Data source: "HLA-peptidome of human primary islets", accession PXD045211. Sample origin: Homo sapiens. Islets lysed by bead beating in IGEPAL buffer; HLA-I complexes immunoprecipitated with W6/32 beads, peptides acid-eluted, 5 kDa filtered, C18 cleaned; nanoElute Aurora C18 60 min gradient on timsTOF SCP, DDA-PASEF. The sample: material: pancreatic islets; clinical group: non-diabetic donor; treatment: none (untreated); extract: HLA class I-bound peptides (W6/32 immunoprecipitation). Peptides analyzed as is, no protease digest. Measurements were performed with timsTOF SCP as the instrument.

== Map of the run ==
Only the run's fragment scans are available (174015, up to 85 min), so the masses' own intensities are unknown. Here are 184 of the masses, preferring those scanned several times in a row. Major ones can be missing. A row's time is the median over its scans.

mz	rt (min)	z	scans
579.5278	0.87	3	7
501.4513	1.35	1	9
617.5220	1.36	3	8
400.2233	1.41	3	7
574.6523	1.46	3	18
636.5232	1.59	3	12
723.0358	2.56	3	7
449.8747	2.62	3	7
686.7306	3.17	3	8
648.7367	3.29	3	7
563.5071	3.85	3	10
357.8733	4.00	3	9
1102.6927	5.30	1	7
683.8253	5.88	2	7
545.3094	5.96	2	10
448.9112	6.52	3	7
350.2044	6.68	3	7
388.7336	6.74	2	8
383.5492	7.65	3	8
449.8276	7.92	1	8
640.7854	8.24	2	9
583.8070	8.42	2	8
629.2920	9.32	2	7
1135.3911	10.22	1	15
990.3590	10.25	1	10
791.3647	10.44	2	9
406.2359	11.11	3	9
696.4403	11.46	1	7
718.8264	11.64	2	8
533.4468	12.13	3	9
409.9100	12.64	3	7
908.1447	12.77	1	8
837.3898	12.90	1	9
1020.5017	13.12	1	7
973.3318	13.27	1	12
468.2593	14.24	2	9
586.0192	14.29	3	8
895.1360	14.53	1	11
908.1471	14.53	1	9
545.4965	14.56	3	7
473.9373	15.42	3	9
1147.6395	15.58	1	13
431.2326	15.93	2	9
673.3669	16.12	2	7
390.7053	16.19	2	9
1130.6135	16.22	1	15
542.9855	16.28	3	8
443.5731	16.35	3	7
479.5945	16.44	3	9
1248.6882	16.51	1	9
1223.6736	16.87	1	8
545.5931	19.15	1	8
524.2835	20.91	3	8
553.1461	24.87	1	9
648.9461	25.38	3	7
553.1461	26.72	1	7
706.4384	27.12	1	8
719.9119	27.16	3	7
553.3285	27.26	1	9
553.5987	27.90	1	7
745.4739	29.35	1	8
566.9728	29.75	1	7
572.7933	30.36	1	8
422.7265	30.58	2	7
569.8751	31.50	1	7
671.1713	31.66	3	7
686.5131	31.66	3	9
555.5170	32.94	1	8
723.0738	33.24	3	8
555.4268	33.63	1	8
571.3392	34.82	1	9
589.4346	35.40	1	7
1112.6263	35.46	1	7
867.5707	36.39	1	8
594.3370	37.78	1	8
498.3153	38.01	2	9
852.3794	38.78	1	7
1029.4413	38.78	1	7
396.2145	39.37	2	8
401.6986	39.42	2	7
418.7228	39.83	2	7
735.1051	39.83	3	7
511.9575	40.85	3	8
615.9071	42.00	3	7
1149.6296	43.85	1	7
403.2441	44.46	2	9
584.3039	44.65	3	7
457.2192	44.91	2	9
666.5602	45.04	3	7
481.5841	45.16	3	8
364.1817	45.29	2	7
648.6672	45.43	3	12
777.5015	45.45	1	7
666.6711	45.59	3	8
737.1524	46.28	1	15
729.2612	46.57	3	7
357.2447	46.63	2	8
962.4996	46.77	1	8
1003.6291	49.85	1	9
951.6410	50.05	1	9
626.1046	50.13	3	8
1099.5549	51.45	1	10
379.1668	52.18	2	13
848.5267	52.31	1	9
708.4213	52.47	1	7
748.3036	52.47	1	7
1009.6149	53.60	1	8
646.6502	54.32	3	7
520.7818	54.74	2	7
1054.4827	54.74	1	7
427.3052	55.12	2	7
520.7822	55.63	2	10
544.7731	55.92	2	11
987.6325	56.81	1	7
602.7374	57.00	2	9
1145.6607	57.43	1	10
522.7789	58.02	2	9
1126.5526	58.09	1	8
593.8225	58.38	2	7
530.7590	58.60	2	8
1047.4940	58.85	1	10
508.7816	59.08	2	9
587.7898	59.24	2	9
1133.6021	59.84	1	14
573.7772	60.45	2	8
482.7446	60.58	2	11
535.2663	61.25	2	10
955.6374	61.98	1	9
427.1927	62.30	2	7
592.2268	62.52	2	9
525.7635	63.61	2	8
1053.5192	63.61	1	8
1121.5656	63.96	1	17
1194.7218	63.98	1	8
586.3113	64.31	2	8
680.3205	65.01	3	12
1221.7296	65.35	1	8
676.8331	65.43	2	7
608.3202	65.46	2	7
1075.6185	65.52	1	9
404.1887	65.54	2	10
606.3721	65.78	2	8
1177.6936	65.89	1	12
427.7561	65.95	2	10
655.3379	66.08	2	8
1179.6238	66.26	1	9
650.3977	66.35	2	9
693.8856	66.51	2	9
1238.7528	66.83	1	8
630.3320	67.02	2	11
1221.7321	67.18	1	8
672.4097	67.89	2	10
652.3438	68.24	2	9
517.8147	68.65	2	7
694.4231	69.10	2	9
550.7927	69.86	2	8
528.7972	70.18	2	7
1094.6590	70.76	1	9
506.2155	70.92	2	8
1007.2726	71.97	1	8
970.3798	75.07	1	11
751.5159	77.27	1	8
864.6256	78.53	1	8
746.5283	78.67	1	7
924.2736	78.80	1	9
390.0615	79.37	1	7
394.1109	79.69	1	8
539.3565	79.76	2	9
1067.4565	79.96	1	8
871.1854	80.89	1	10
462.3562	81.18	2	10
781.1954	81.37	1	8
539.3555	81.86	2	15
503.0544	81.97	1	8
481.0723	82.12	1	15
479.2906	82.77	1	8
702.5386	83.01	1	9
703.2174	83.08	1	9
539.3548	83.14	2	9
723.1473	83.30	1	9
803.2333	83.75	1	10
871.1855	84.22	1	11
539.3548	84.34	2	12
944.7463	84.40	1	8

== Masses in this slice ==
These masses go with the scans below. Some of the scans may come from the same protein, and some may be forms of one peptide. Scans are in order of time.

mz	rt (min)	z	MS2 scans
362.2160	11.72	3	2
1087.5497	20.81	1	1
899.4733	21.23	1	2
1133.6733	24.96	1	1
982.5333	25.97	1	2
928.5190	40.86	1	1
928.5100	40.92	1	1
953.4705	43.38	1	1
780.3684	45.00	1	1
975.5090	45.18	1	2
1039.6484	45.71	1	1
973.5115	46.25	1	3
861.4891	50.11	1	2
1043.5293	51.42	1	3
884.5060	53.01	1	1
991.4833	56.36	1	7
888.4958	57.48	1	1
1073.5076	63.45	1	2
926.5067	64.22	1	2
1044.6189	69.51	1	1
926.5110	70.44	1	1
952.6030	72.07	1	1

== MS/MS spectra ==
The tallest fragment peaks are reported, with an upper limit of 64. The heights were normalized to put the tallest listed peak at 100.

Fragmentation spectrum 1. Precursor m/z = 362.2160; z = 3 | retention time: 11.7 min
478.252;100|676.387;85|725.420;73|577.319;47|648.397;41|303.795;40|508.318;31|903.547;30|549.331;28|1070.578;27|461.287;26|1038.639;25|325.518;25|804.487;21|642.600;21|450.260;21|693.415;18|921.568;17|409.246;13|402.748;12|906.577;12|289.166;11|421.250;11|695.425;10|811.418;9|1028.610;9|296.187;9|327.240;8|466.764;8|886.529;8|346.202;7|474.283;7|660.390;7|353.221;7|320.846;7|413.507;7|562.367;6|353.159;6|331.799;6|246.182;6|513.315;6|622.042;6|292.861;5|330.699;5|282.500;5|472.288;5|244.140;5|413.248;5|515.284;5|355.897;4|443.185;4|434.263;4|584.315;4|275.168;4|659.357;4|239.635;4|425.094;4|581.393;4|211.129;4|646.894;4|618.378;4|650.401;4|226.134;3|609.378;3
Candidate peptides:
1. SRPHVVKVY | high
Protein: Growth factor receptor-bound protein 7 (GRB7, Q14451)
Peaks accounted for: y3+ = 409.246, y4+ = 508.318, y7++ = 421.250, b2+ = 244.140, b4+ = 478.252, b4++ = 239.635, b5+ = 577.319, b5++ = 289.166, b6+ = 676.387, b7+ = 804.487, b7++ = 402.748, b8+ = 903.547, b2-H2O+ = 226.134, b6-NH3+ = 659.357, b8-NH3+ = 886.529, a4+ = 450.260, a5+ = 549.331, a6+ = 648.397, internal VVK = 327.240

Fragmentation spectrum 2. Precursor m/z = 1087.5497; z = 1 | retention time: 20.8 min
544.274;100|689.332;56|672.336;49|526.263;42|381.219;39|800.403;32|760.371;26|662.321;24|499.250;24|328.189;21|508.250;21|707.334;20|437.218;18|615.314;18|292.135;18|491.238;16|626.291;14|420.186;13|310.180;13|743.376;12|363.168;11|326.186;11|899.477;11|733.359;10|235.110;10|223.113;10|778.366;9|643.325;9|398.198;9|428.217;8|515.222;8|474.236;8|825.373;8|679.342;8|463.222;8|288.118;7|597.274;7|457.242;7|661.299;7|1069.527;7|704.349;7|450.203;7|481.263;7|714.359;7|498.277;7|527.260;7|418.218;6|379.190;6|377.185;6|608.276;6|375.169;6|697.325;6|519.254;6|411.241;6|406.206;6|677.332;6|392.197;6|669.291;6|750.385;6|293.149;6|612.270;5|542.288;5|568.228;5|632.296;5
Candidate peptides:
1. STVGAGAYAYK | high
Protein: Apoptosis-inducing factor 1, mitochondrial (AIFM1, O95831)
Peaks accounted for: y2+ = 310.180, y3+ = 381.219, y5+ = 615.314, y6+ = 672.336, y7+ = 743.376, y8+ = 800.403, y9+ = 899.477, b7+ = 544.274, b8+ = 707.334, b9+ = 778.366, b5-H2O+ = 398.198, b7-H2O+ = 526.263, b8-H2O+ = 689.332, b9-H2O+ = 760.371, a8+ = 679.342, a9+ = 750.385, precursor-H2O+ = 1069.527, internal AY = 235.110, internal GAY = 292.135, internal AGAY = 363.168, b7-H2O+ 13C = 527.260

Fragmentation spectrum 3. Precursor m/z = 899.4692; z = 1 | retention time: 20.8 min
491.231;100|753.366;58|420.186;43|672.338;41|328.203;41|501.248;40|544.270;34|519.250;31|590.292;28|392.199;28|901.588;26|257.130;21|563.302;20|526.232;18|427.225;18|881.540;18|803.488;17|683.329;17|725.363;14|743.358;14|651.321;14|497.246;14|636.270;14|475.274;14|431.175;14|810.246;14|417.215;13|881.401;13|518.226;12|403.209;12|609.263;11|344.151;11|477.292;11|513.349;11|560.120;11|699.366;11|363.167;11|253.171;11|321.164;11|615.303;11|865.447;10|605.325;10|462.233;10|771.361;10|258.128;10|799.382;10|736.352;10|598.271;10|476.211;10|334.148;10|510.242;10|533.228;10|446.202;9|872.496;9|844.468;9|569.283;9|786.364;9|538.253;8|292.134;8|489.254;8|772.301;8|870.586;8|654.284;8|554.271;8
Compared with scan 2, the neutral mass is about 188.08 Da lighter. Recurring here: that scan's y5+ and y6+. Shifted by that mass: that scan's b8+ to 519.250 (b6+ here), b9+ to 590.292 (b7+ here).
Candidate peptides:
1. VGAGAYAYK | high
Protein: Apoptosis-inducing factor 1, mitochondrial (AIFM1, O95831)
Peaks accounted for: y4+ = 544.270, y5+ = 615.303, y6+ = 672.338, y7+ = 743.358, b6+ = 519.250, b7+ = 590.292, b8+ = 753.366, y5-NH3+ = 598.271, b6-H2O+ = 501.248, a8+ = 725.363, internal AGAY = 363.167

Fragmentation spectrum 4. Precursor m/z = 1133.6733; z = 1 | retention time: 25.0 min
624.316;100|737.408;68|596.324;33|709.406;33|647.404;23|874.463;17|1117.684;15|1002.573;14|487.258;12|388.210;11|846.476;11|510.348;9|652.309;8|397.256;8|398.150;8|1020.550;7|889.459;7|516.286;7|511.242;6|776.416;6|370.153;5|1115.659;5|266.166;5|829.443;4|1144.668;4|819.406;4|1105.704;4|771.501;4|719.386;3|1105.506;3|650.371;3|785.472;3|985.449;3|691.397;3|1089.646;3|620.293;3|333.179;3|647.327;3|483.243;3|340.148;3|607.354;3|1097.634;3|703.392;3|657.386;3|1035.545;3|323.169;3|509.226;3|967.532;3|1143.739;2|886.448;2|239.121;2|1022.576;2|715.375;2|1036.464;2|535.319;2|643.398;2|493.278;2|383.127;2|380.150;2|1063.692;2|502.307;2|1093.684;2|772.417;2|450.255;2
Candidate peptides:
1. ILMEHIHKL | high
Protein: Large ribosomal subunit protein eL19 (RPL19, P84098)
Peaks accounted for: y3+ = 397.256, y4+ = 510.348, y5+ = 647.404, y6+ = 776.416, y8+ = 1020.550, b4+ = 487.258, b5+ = 624.316, b6+ = 737.408, b7+ = 874.463, b8+ = 1002.573, y7-H2O+ = 889.459, b6-H2O+ = 719.386, a5+ = 596.324, a6+ = 709.406, a7+ = 846.476, precursor-H2O+ = 1115.659, internal HK = 266.166, internal HIH = 388.210, internal MEH = 398.150, internal LMEH = 511.242

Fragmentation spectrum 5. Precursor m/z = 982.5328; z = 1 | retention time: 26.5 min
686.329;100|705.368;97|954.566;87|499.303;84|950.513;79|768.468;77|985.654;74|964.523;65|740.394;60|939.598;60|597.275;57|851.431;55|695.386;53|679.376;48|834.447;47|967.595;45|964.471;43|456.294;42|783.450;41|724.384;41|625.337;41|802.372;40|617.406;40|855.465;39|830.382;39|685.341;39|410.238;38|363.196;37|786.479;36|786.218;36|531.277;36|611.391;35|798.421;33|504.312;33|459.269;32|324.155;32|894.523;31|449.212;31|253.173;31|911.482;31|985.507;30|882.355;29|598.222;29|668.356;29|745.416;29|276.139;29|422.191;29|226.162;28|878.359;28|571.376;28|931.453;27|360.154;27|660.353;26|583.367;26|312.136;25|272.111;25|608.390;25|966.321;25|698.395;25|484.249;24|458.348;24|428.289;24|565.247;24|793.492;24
Candidate peptides:
1. ALISNSHQL | high
Protein: Transcription factor Maf (MAF, O75444)
Peaks accounted for: y4+ = 484.249, y6+ = 685.341, y7+ = 798.421, y8+ = 911.482, b5+ = 499.303, b8+ = 851.431, b7-H2O+ = 705.368, precursor-H2O+ = 964.523

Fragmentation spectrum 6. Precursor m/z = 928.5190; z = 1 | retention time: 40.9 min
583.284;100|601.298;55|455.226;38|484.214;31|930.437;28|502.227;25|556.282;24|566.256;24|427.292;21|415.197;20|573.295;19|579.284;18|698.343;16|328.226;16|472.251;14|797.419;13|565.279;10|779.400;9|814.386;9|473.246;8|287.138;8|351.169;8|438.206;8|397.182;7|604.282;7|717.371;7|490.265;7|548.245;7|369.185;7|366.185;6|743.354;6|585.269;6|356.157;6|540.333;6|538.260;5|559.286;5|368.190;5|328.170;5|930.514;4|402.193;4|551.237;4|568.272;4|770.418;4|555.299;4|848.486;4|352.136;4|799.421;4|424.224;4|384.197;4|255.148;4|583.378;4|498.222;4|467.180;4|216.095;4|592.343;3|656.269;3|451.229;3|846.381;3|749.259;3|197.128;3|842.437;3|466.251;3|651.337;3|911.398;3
Candidate peptides:
1. SQAQSVPVI | high
Protein: Hepatocyte nuclear factor 1-beta (HNF1B, P35680)
Peaks accounted for: y3+ = 328.226, y4+ = 427.292, b2+ = 216.095, b3+ = 287.138, b4+ = 415.197, b5+ = 502.227, b6+ = 601.298, b7+ = 698.343, b8+ = 797.419, b4-H2O+ = 397.182, b5-H2O+ = 484.214, b6-H2O+ = 583.284, b8-H2O+ = 779.400, a6+ = 573.295, internal VP = 197.128

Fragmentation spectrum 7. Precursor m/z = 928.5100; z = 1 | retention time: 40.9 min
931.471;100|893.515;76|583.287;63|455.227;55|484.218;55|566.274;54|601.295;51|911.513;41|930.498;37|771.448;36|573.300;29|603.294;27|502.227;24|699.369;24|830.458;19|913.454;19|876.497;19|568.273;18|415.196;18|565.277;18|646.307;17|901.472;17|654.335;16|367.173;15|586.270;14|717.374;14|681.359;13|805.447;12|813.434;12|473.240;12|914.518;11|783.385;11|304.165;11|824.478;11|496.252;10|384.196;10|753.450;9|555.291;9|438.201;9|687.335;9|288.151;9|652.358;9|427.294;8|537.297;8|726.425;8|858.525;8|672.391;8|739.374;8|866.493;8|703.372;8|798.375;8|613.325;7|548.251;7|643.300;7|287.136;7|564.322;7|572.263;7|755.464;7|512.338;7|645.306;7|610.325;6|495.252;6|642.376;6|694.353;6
Same precursor as scan 6 and at about the same time. Recurring here: scan 6's b3+, b4+, b5+, b6+ and y4+.
Candidate peptides:
1. SQAQSVPVI | high
Protein: Hepatocyte nuclear factor 1-beta (HNF1B, P35680)
Peaks accounted for: y4+ = 427.294, y6+ = 642.376, b3+ = 287.136, b4+ = 415.196, b5+ = 502.227, b6+ = 601.295, b5-H2O+ = 484.218, b6-H2O+ = 583.287, a6+ = 573.300

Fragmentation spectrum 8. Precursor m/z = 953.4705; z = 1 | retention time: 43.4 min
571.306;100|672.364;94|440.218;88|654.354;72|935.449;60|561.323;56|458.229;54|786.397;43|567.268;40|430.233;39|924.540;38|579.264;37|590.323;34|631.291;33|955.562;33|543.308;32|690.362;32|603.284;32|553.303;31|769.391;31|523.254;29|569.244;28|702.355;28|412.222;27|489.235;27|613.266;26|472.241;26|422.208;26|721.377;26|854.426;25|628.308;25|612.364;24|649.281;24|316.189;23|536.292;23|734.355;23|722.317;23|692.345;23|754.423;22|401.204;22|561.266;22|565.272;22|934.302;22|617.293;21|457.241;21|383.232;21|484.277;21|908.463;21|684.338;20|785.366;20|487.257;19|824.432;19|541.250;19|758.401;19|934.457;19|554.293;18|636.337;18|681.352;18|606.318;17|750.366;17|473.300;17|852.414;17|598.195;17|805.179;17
Candidate peptides:
1. SSISTLTNM | fairly high
Protein: Hepatocyte nuclear factor 1-beta (HNF1B, P35680)
Peaks accounted for: y5+ = 579.264, b7+ = 690.362, y5-H2O+ = 561.266, y6-NH3+ = 649.281, b5-H2O+ = 458.229, b6-H2O+ = 571.306, b7-H2O+ = 672.364, b8-H2O+ = 786.397, precursor-H2O+ = 935.449, internal TLT = 316.189, internal TLTN = 430.233

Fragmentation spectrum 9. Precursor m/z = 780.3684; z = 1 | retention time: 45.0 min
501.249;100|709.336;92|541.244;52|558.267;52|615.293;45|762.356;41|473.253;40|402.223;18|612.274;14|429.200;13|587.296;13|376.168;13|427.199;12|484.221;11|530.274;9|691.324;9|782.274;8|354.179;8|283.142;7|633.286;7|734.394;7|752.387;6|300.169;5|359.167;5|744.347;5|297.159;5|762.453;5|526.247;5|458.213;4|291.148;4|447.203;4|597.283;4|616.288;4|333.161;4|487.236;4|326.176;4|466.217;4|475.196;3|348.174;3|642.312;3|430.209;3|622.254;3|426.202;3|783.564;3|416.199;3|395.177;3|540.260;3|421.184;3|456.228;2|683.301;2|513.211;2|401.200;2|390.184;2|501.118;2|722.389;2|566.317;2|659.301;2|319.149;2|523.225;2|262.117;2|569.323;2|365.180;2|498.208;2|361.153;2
Candidate peptides:
1. APAGGFGGF | high
Protein: Nucleoporin p54 (NUP54, Q7Z3B4)
Peaks accounted for: y4+ = 427.199, y5+ = 484.221, y6+ = 541.244, y7+ = 612.274, y8+ = 709.336, b4+ = 297.159, b5+ = 354.179, b6+ = 501.249, b7+ = 558.267, b8+ = 615.293, y3-H2O+ = 262.117, b7-H2O+ = 540.260, b8-H2O+ = 597.283, a6+ = 473.253, a7+ = 530.274, a8+ = 587.296, precursor-H2O+ = 762.356, internal PAGG = 283.142, internal AGGF = 333.161, internal PAGGF = 430.209, internal PAGGFG = 487.236, b8+ 13C = 616.288

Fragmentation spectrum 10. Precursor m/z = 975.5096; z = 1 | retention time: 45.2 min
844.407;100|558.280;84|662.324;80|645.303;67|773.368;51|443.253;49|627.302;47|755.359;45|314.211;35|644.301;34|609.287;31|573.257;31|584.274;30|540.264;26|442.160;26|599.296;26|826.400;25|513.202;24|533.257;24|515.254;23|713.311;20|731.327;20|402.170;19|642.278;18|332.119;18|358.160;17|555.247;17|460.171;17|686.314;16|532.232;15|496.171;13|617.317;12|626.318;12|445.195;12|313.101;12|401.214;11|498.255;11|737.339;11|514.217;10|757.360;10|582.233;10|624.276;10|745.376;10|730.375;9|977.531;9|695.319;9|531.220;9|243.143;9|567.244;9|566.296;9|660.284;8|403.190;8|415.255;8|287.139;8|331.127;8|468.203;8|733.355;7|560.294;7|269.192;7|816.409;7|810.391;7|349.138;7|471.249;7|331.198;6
Candidate peptides:
1. SLIEDSQAL | high
Protein: Leucine rich adaptor protein 1-like (LURAP1L, Q8IV03)
Peaks accounted for: y3+ = 331.198, y5+ = 533.257, b3+ = 314.211, b4+ = 443.253, b5+ = 558.280, b6+ = 645.303, b7+ = 773.368, b8+ = 844.407, y5-H2O+ = 515.254, y6-H2O+ = 644.301, b5-H2O+ = 540.264, b6-H2O+ = 627.302, b7-H2O+ = 755.359, b8-H2O+ = 826.400, a4+ = 415.255, a6+ = 617.317, a7+ = 745.376, a8+ = 816.409, internal SQA = 287.139, internal DSQ = 331.127, internal IED = 358.160, internal IEDS = 445.195, internal EDSQ = 460.171, internal LIED = 471.249

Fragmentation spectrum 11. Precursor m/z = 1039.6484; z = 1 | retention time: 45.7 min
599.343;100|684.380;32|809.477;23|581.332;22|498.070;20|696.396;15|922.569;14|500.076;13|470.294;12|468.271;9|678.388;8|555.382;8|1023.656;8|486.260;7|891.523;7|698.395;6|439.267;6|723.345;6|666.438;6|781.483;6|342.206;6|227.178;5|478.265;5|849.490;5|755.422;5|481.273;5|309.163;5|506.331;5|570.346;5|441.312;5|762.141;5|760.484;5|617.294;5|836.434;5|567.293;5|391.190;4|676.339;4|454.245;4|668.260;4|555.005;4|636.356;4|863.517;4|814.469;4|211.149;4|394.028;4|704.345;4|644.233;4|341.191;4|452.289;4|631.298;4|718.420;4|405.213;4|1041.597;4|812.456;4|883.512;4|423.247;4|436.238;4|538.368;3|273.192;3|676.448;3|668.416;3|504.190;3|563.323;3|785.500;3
Candidate peptides:
1. ILDKEPIIV | high
Protein: Membrane-associated guanylate kinase, WW and PDZ domain-containing protein 1 (MAGI1, Q96QZ7)
Peaks accounted for: y4+ = 441.312, y5+ = 570.346, b2+ = 227.178, b3+ = 342.206, b4+ = 470.294, b5+ = 599.343, b6+ = 696.396, b7+ = 809.477, b8+ = 922.569, b4-H2O+ = 452.289, b5-H2O+ = 581.332, b6-H2O+ = 678.388, a7+ = 781.483, internal PI = 211.149, internal LDKE = 486.260

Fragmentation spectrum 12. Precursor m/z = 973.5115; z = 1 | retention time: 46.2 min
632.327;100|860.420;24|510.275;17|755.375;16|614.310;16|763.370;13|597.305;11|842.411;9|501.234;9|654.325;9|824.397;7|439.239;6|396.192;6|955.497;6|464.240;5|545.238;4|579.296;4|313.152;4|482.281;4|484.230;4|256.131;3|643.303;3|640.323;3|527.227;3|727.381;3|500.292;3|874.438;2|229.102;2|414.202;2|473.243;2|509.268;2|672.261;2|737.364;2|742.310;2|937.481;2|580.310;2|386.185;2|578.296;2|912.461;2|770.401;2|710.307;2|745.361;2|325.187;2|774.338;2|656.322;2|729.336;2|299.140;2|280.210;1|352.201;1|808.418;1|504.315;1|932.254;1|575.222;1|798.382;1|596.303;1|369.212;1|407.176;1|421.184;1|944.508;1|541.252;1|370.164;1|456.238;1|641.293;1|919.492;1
Candidate peptides:
1. LPMPASGTSL | high
Protein: Growth factor receptor-bound protein 7 (GRB7, Q14451)
Peaks accounted for: y5+ = 464.240, y7+ = 632.327, y8+ = 763.370, y9+ = 860.420, b4+ = 439.239, b5+ = 510.275, b6+ = 597.305, b7+ = 654.325, b8+ = 755.375, b9+ = 842.411, y7-H2O+ = 614.310, y8-H2O+ = 745.361, b6-H2O+ = 579.296, b8-H2O+ = 737.364, b9-H2O+ = 824.397, a5+ = 482.281, a8+ = 727.381, precursor-H2O+ = 955.497, internal PM = 229.102, internal PAS = 256.131, internal PASG = 313.152, internal PASGT = 414.202, internal PMPAS = 484.230, internal PASGTS = 501.234, internal PMPASG = 541.252

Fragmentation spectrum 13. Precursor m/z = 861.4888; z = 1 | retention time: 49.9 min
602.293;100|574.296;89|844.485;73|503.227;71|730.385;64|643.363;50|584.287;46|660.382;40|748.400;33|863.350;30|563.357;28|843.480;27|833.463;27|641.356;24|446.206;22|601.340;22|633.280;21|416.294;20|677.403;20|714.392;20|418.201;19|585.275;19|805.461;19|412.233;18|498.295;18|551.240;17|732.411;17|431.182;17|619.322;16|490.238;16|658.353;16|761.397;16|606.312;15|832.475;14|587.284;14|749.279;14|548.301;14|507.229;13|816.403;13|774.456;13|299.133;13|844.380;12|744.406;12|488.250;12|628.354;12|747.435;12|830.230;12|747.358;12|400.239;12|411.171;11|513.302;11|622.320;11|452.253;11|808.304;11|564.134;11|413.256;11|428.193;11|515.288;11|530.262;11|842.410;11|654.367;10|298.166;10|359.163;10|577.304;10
Candidate peptides:
1. SPNFGVKL | high
Protein: Hepatocyte nuclear factor 1-beta (HNF1B, P35680)
Peaks accounted for: y4+ = 416.294, y5+ = 563.357, y6+ = 677.403, y7+ = 774.456, b3+ = 299.133, b4+ = 446.206, b5+ = 503.227, b6+ = 602.293, b7+ = 730.385, y6-NH3+ = 660.382, b4-H2O+ = 428.193, b6-H2O+ = 584.287, b6-NH3+ = 585.275, a6+ = 574.296, precursor-H2O+ = 843.480, internal PNFGVK = 643.363

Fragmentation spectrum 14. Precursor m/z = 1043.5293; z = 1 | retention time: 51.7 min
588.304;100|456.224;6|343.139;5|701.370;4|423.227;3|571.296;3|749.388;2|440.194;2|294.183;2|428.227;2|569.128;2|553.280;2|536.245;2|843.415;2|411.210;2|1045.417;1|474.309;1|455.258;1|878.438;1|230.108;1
Candidate peptides:
1. NNNIPPVEF | high
Protein: Nucleoporin p54 (NUP54, Q7Z3B4)
Peaks accounted for: y5+ = 588.304, y6+ = 701.370, b3+ = 343.139, b4+ = 456.224, b5+ = 553.280, b7+ = 749.388, b8+ = 878.438, b5-NH3+ = 536.245, a4+ = 428.227, internal PPV = 294.183, internal PPVE = 423.227

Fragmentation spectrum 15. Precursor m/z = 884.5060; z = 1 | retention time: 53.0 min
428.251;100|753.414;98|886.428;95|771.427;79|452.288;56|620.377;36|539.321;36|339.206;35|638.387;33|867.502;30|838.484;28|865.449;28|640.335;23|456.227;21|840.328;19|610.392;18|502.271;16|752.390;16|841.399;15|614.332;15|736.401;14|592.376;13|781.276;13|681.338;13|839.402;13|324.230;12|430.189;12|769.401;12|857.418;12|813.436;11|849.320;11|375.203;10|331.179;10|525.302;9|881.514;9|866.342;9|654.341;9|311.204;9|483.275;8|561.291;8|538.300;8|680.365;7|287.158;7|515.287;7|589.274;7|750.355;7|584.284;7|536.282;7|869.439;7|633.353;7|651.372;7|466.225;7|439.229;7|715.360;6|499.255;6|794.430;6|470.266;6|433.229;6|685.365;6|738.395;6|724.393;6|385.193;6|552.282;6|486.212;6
Candidate peptides:
1. IPIGASVDL | high
Protein: Membrane-associated guanylate kinase, WW and PDZ domain-containing protein 1 (MAGI1, Q96QZ7)
Peaks accounted for: y4+ = 433.229, y6+ = 561.291, y8+ = 771.427, b3+ = 324.230, b5+ = 452.288, b6+ = 539.321, b7+ = 638.387, b8+ = 753.414, b7-H2O+ = 620.377, a7+ = 610.392, internal PIGA = 339.206, internal PIGASV = 525.302

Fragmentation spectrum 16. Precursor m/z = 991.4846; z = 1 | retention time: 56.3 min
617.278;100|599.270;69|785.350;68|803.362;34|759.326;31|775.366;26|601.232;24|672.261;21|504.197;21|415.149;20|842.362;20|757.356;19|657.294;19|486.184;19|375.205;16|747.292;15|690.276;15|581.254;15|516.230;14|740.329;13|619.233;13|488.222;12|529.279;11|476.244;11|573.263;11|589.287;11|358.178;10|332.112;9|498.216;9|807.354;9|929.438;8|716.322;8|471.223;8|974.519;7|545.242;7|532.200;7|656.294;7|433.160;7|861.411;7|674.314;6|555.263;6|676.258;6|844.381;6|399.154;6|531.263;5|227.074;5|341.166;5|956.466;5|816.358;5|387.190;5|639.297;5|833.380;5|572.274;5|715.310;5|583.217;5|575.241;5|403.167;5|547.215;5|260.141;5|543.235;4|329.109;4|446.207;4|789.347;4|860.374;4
Candidate peptides:
1. ALSDETWGL | high
Protein: Growth factor receptor-bound protein 7 (GRB7, Q14451)
Peaks accounted for: y3+ = 375.205, y4+ = 476.244, y7+ = 807.354, b4+ = 387.190, b5+ = 516.230, b6+ = 617.278, b7+ = 803.362, b8+ = 860.374, y7-H2O+ = 789.347, b5-H2O+ = 498.216, b6-H2O+ = 599.270, b7-H2O+ = 785.350, b8-H2O+ = 842.362, a6+ = 589.287, a7+ = 775.366, internal SDE = 332.112, internal SDET = 433.160, internal DETW = 532.200

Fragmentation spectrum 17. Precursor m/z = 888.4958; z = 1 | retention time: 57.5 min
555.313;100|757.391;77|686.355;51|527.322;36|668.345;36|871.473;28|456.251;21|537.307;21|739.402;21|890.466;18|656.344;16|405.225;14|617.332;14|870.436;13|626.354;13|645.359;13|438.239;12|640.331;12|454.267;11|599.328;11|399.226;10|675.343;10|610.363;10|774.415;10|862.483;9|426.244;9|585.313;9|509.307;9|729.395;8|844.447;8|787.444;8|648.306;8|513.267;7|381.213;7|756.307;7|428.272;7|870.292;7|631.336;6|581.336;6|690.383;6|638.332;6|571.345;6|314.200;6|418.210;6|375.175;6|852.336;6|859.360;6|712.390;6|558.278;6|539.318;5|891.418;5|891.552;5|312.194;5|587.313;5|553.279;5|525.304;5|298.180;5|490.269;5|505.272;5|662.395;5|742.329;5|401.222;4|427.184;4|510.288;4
Candidate peptides:
1. TPLSGVMAI | high
Protein: Hepatocyte nuclear factor 1-beta (HNF1B, P35680)
Peaks accounted for: y5+ = 490.269, y7+ = 690.383, y8+ = 787.444, b3+ = 312.194, b4+ = 399.226, b5+ = 456.251, b6+ = 555.313, b7+ = 686.355, b8+ = 757.391, b4-H2O+ = 381.213, b5-H2O+ = 438.239, b6-H2O+ = 537.307, b7-H2O+ = 668.345, b8-H2O+ = 739.402, a6+ = 527.322, a8+ = 729.395, precursor-NH3+ = 871.473, internal PLS = 298.180, internal SGVM = 375.175, internal PLSGV = 454.267, internal PLSGVM = 585.313

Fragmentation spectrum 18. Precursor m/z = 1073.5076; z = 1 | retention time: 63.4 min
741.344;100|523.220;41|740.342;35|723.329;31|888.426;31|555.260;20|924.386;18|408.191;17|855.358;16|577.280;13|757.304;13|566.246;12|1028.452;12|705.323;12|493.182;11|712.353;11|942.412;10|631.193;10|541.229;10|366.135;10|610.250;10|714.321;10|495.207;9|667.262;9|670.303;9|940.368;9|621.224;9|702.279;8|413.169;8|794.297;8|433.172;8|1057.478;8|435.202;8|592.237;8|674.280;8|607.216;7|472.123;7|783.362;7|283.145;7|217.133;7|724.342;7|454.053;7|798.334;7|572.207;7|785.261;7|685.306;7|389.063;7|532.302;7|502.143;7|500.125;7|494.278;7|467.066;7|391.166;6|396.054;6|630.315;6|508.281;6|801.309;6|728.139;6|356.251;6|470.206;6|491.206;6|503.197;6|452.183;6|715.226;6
Candidate peptides:
1. GQFPFYDSI | high
Protein: Serine/threonine-protein kinase 40 (STK40, Q8N2I9)
Peaks accounted for: y6+ = 741.344, y7+ = 888.426, b5+ = 577.280, b6+ = 740.342, b7+ = 855.358, b8+ = 942.412, b4-NH3+ = 413.169, b6-NH3+ = 723.329, b8-H2O+ = 924.386, a6+ = 712.353, internal YDS = 366.135, internal PFY = 408.191, internal PFYD = 523.220, internal FPFY = 555.260, internal PFYDS = 610.250, b6-NH3+ 13C = 724.342

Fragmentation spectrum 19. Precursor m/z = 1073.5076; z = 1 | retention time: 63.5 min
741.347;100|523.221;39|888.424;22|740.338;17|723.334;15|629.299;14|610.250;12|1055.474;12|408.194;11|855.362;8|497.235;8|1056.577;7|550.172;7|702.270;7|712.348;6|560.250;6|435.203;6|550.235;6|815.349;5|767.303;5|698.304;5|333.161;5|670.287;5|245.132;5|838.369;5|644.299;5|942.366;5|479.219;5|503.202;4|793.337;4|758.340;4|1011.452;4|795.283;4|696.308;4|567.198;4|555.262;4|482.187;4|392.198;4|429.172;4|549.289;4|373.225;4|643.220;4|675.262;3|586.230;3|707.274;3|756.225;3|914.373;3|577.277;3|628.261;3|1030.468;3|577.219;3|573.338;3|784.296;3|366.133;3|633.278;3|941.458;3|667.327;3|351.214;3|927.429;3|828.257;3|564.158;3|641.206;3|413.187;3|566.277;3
Same precursor as scan 18 and at about the same time. Shared peaks include scan 18's b5+, b6+, b7+, y6+ and y7+.
Candidate peptides:
1. GQFPFYDSI | high
Protein: Serine/threonine-protein kinase 40 (STK40, Q8N2I9)
Peaks accounted for: y4+ = 497.235, y5+ = 644.299, y6+ = 741.347, y7+ = 888.424, b3+ = 333.161, b5+ = 577.277, b6+ = 740.338, b7+ = 855.362, b8+ = 942.366, y4-H2O+ = 479.219, b4-NH3+ = 413.187, b5-NH3+ = 560.250, b6-NH3+ = 723.334, b7-NH3+ = 838.369, a5+ = 549.289, a6+ = 712.348, precursor-H2O+ = 1055.474, internal FP = 245.132, internal YDS = 366.133, internal FPF = 392.198, internal PFY = 408.194, internal PFYD = 523.221, internal FPFY = 555.262, internal PFYDS = 610.250

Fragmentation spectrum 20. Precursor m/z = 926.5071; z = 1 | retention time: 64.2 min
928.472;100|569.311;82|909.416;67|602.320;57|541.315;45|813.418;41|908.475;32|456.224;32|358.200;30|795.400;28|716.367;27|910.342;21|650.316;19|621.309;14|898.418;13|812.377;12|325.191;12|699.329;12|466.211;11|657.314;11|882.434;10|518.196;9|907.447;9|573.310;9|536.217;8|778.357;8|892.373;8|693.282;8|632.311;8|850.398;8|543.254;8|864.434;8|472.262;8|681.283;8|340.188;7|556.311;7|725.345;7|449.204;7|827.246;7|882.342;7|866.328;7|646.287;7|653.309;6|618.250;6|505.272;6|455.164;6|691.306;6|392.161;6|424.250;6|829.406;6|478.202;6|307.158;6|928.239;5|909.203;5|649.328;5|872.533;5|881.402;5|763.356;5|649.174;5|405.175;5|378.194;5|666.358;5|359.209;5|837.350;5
Candidate peptides:
1. IPNPFPEL | high
Protein: Growth factor receptor-bound protein 7 (GRB7, Q14451) (or a close relative)
Peaks accounted for: y3+ = 358.200, y4+ = 505.272, y5+ = 602.320, y6+ = 716.367, y7+ = 813.418, b3+ = 325.191, b5+ = 569.311, b6+ = 666.358, b7+ = 795.400, y3-H2O+ = 340.188, y6-NH3+ = 699.329, b6-NH3+ = 649.328, a5+ = 541.315, precursor-H2O+ = 908.475, internal PNPF = 456.224, y3+ 13C = 359.209

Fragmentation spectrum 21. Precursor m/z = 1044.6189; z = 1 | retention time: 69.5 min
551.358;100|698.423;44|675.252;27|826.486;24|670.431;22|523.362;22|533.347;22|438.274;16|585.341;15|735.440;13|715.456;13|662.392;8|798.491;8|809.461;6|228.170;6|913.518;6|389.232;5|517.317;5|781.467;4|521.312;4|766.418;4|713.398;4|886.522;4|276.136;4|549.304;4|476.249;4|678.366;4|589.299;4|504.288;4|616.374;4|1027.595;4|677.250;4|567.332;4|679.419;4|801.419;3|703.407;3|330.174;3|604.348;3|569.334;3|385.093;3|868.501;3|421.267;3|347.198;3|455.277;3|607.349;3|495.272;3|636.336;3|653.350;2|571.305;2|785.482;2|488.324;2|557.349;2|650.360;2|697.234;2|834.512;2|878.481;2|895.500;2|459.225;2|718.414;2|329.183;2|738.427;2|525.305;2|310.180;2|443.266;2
Candidate peptides:
1. (pyro)-QVVKIFQSI | high
Protein: Membrane-associated guanylate kinase, WW and PDZ domain-containing protein 1 (MAGI1, Q96QZ7)
Peaks accounted for: y3+ = 347.198, y5+ = 607.349, y6+ = 735.440, y7+ = 834.512, b3+ = 310.180, b4+ = 438.274, b5+ = 551.358, b6+ = 698.423, b7+ = 826.486, b8+ = 913.518, y3-H2O+ = 329.183, y4-H2O+ = 476.249, y6-NH3+ = 718.414, b5-H2O+ = 533.347, b7-NH3+ = 809.461, b8-H2O+ = 895.500, a5+ = 523.362, a6+ = 670.431, a7+ = 798.491, precursor-NH3+ = 1027.595, internal VK = 228.170, internal FQ = 276.136, internal VKIF = 488.324, internal KIFQ = 517.317

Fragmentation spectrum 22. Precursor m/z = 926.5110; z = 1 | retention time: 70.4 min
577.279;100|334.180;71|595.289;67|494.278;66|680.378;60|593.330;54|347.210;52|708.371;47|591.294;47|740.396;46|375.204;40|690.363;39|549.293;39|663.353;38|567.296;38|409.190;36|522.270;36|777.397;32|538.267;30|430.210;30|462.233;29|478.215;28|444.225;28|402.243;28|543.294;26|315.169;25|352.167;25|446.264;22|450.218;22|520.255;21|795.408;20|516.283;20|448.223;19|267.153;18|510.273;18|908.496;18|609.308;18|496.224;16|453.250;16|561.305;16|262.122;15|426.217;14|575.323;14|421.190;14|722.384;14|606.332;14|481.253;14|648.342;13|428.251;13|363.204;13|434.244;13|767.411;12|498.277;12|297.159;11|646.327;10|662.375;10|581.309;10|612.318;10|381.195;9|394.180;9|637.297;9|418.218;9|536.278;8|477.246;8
Candidate peptides:
1. SVFFGGLSI | high
Protein: ATP-dependent RNA helicase DDX39A (DDX39A, O00148)
Peaks accounted for: y5+ = 446.264, y6+ = 593.330, y7+ = 740.396, b3+ = 334.180, b4+ = 481.253, b5+ = 538.267, b6+ = 595.289, b7+ = 708.371, b8+ = 795.408, y5-H2O+ = 428.251, y6-H2O+ = 575.323, y7-H2O+ = 722.384, b5-H2O+ = 520.255, b6-H2O+ = 577.279, b7-H2O+ = 690.363, b8-H2O+ = 777.397, a4+ = 453.250, a5+ = 510.273, a6+ = 567.296, a7+ = 680.378, a8+ = 767.411, precursor-H2O+ = 908.496, internal FGG = 262.122, internal GGLS = 315.169, internal FFG = 352.167, internal FGGL = 375.204, internal FFGG = 409.190

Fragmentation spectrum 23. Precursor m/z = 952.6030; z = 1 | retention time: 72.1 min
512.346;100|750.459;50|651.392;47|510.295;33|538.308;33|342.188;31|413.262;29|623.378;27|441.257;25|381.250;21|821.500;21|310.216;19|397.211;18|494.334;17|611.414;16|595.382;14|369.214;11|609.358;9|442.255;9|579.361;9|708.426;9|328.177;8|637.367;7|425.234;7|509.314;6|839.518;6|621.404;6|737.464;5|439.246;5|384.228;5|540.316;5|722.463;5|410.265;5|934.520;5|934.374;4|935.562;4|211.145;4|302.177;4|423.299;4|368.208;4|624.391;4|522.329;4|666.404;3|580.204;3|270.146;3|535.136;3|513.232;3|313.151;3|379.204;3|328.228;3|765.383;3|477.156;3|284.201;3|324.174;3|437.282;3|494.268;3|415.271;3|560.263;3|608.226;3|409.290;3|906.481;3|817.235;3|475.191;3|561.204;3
Candidate peptides:
1. LPMVPIVAL | high
Protein: Bifunctional 3'-5' exonuclease/ATP-dependent helicase WRN (WRN, Q14191)
Peaks accounted for: y5+ = 512.346, y6+ = 611.414, y8+ = 839.518, b2+ = 211.145, b3+ = 342.188, b4+ = 441.257, b5+ = 538.308, b6+ = 651.392, b7+ = 750.459, b8+ = 821.500, y3-H2O+ = 284.201, a4+ = 413.262, a7+ = 722.463, precursor-NH3+ = 935.562, internal VPI = 310.216, internal PIVA = 381.250, b4+ 13C = 442.255

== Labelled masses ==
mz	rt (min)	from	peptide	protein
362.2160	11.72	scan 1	SRPHVVKVY	GRB7
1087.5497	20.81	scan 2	STVGAGAYAYK	AIFM1
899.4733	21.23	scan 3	VGAGAYAYK	AIFM1
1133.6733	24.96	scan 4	ILMEHIHKL	RPL19
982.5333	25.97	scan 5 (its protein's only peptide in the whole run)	ALISNSHQL	MAF (rests on one peptide)
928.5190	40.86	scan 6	SQAQSVPVI	HNF1B
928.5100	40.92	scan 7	SQAQSVPVI	HNF1B
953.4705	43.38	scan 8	SSISTLTNM	HNF1B
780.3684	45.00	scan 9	APAGGFGGF	NUP54
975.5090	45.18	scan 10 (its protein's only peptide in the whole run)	SLIEDSQAL	LURAP1L (rests on one peptide)
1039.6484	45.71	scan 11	ILDKEPIIV	MAGI1
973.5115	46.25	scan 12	LPMPASGTSL	GRB7
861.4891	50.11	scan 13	SPNFGVKL	HNF1B
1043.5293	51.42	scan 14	NNNIPPVEF	NUP54
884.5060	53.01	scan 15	IPIGASVDL	MAGI1
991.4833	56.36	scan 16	ALSDETWGL	GRB7
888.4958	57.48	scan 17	TPLSGVMAI	HNF1B
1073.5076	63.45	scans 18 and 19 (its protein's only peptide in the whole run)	GQFPFYDSI	STK40 (rests on one peptide)
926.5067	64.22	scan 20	IPNPFPEL	GRB7 (or a close relative)
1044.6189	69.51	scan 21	(pyro)-QVVKIFQSI	MAGI1
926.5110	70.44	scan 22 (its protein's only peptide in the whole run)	SVFFGGLSI	DDX39A (rests on one peptide)
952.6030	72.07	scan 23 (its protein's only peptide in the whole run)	LPMVPIVAL	WRN (rests on one peptide)

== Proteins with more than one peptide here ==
- Scans 1, 12, 16 and 20: 4 peptides of Growth factor receptor-bound protein 7 (GRB7, Q14451). These scans cover residues 67-74, 99-107, 137-145 and 412-421 of its 532 residues. 1 of the peptides could also come from a close relative.
- Scans 2 and 3: 2 peptides of Apoptosis-inducing factor 1, mitochondrial (AIFM1, O95831). These scans cover residues 76-86 of its 613 residues.
- Scans 6, 7, 8, 13 and 17: 4 peptides of Hepatocyte nuclear factor 1-beta (HNF1B, P35680). These scans cover residues 36-43, 436-444, 451-459 and 538-546 of its 557 residues.
- Scans 9 and 14: 2 peptides of Nucleoporin p54 (NUP54, Q7Z3B4). These scans cover residues 20-28 and 156-164 of its 507 residues.
- Scans 11, 15 and 21: 3 peptides of Membrane-associated guanylate kinase, WW and PDZ domain-containing protein 1 (MAGI1, Q96QZ7). These scans cover residues 534-550 and 575-583 of its 1491 residues.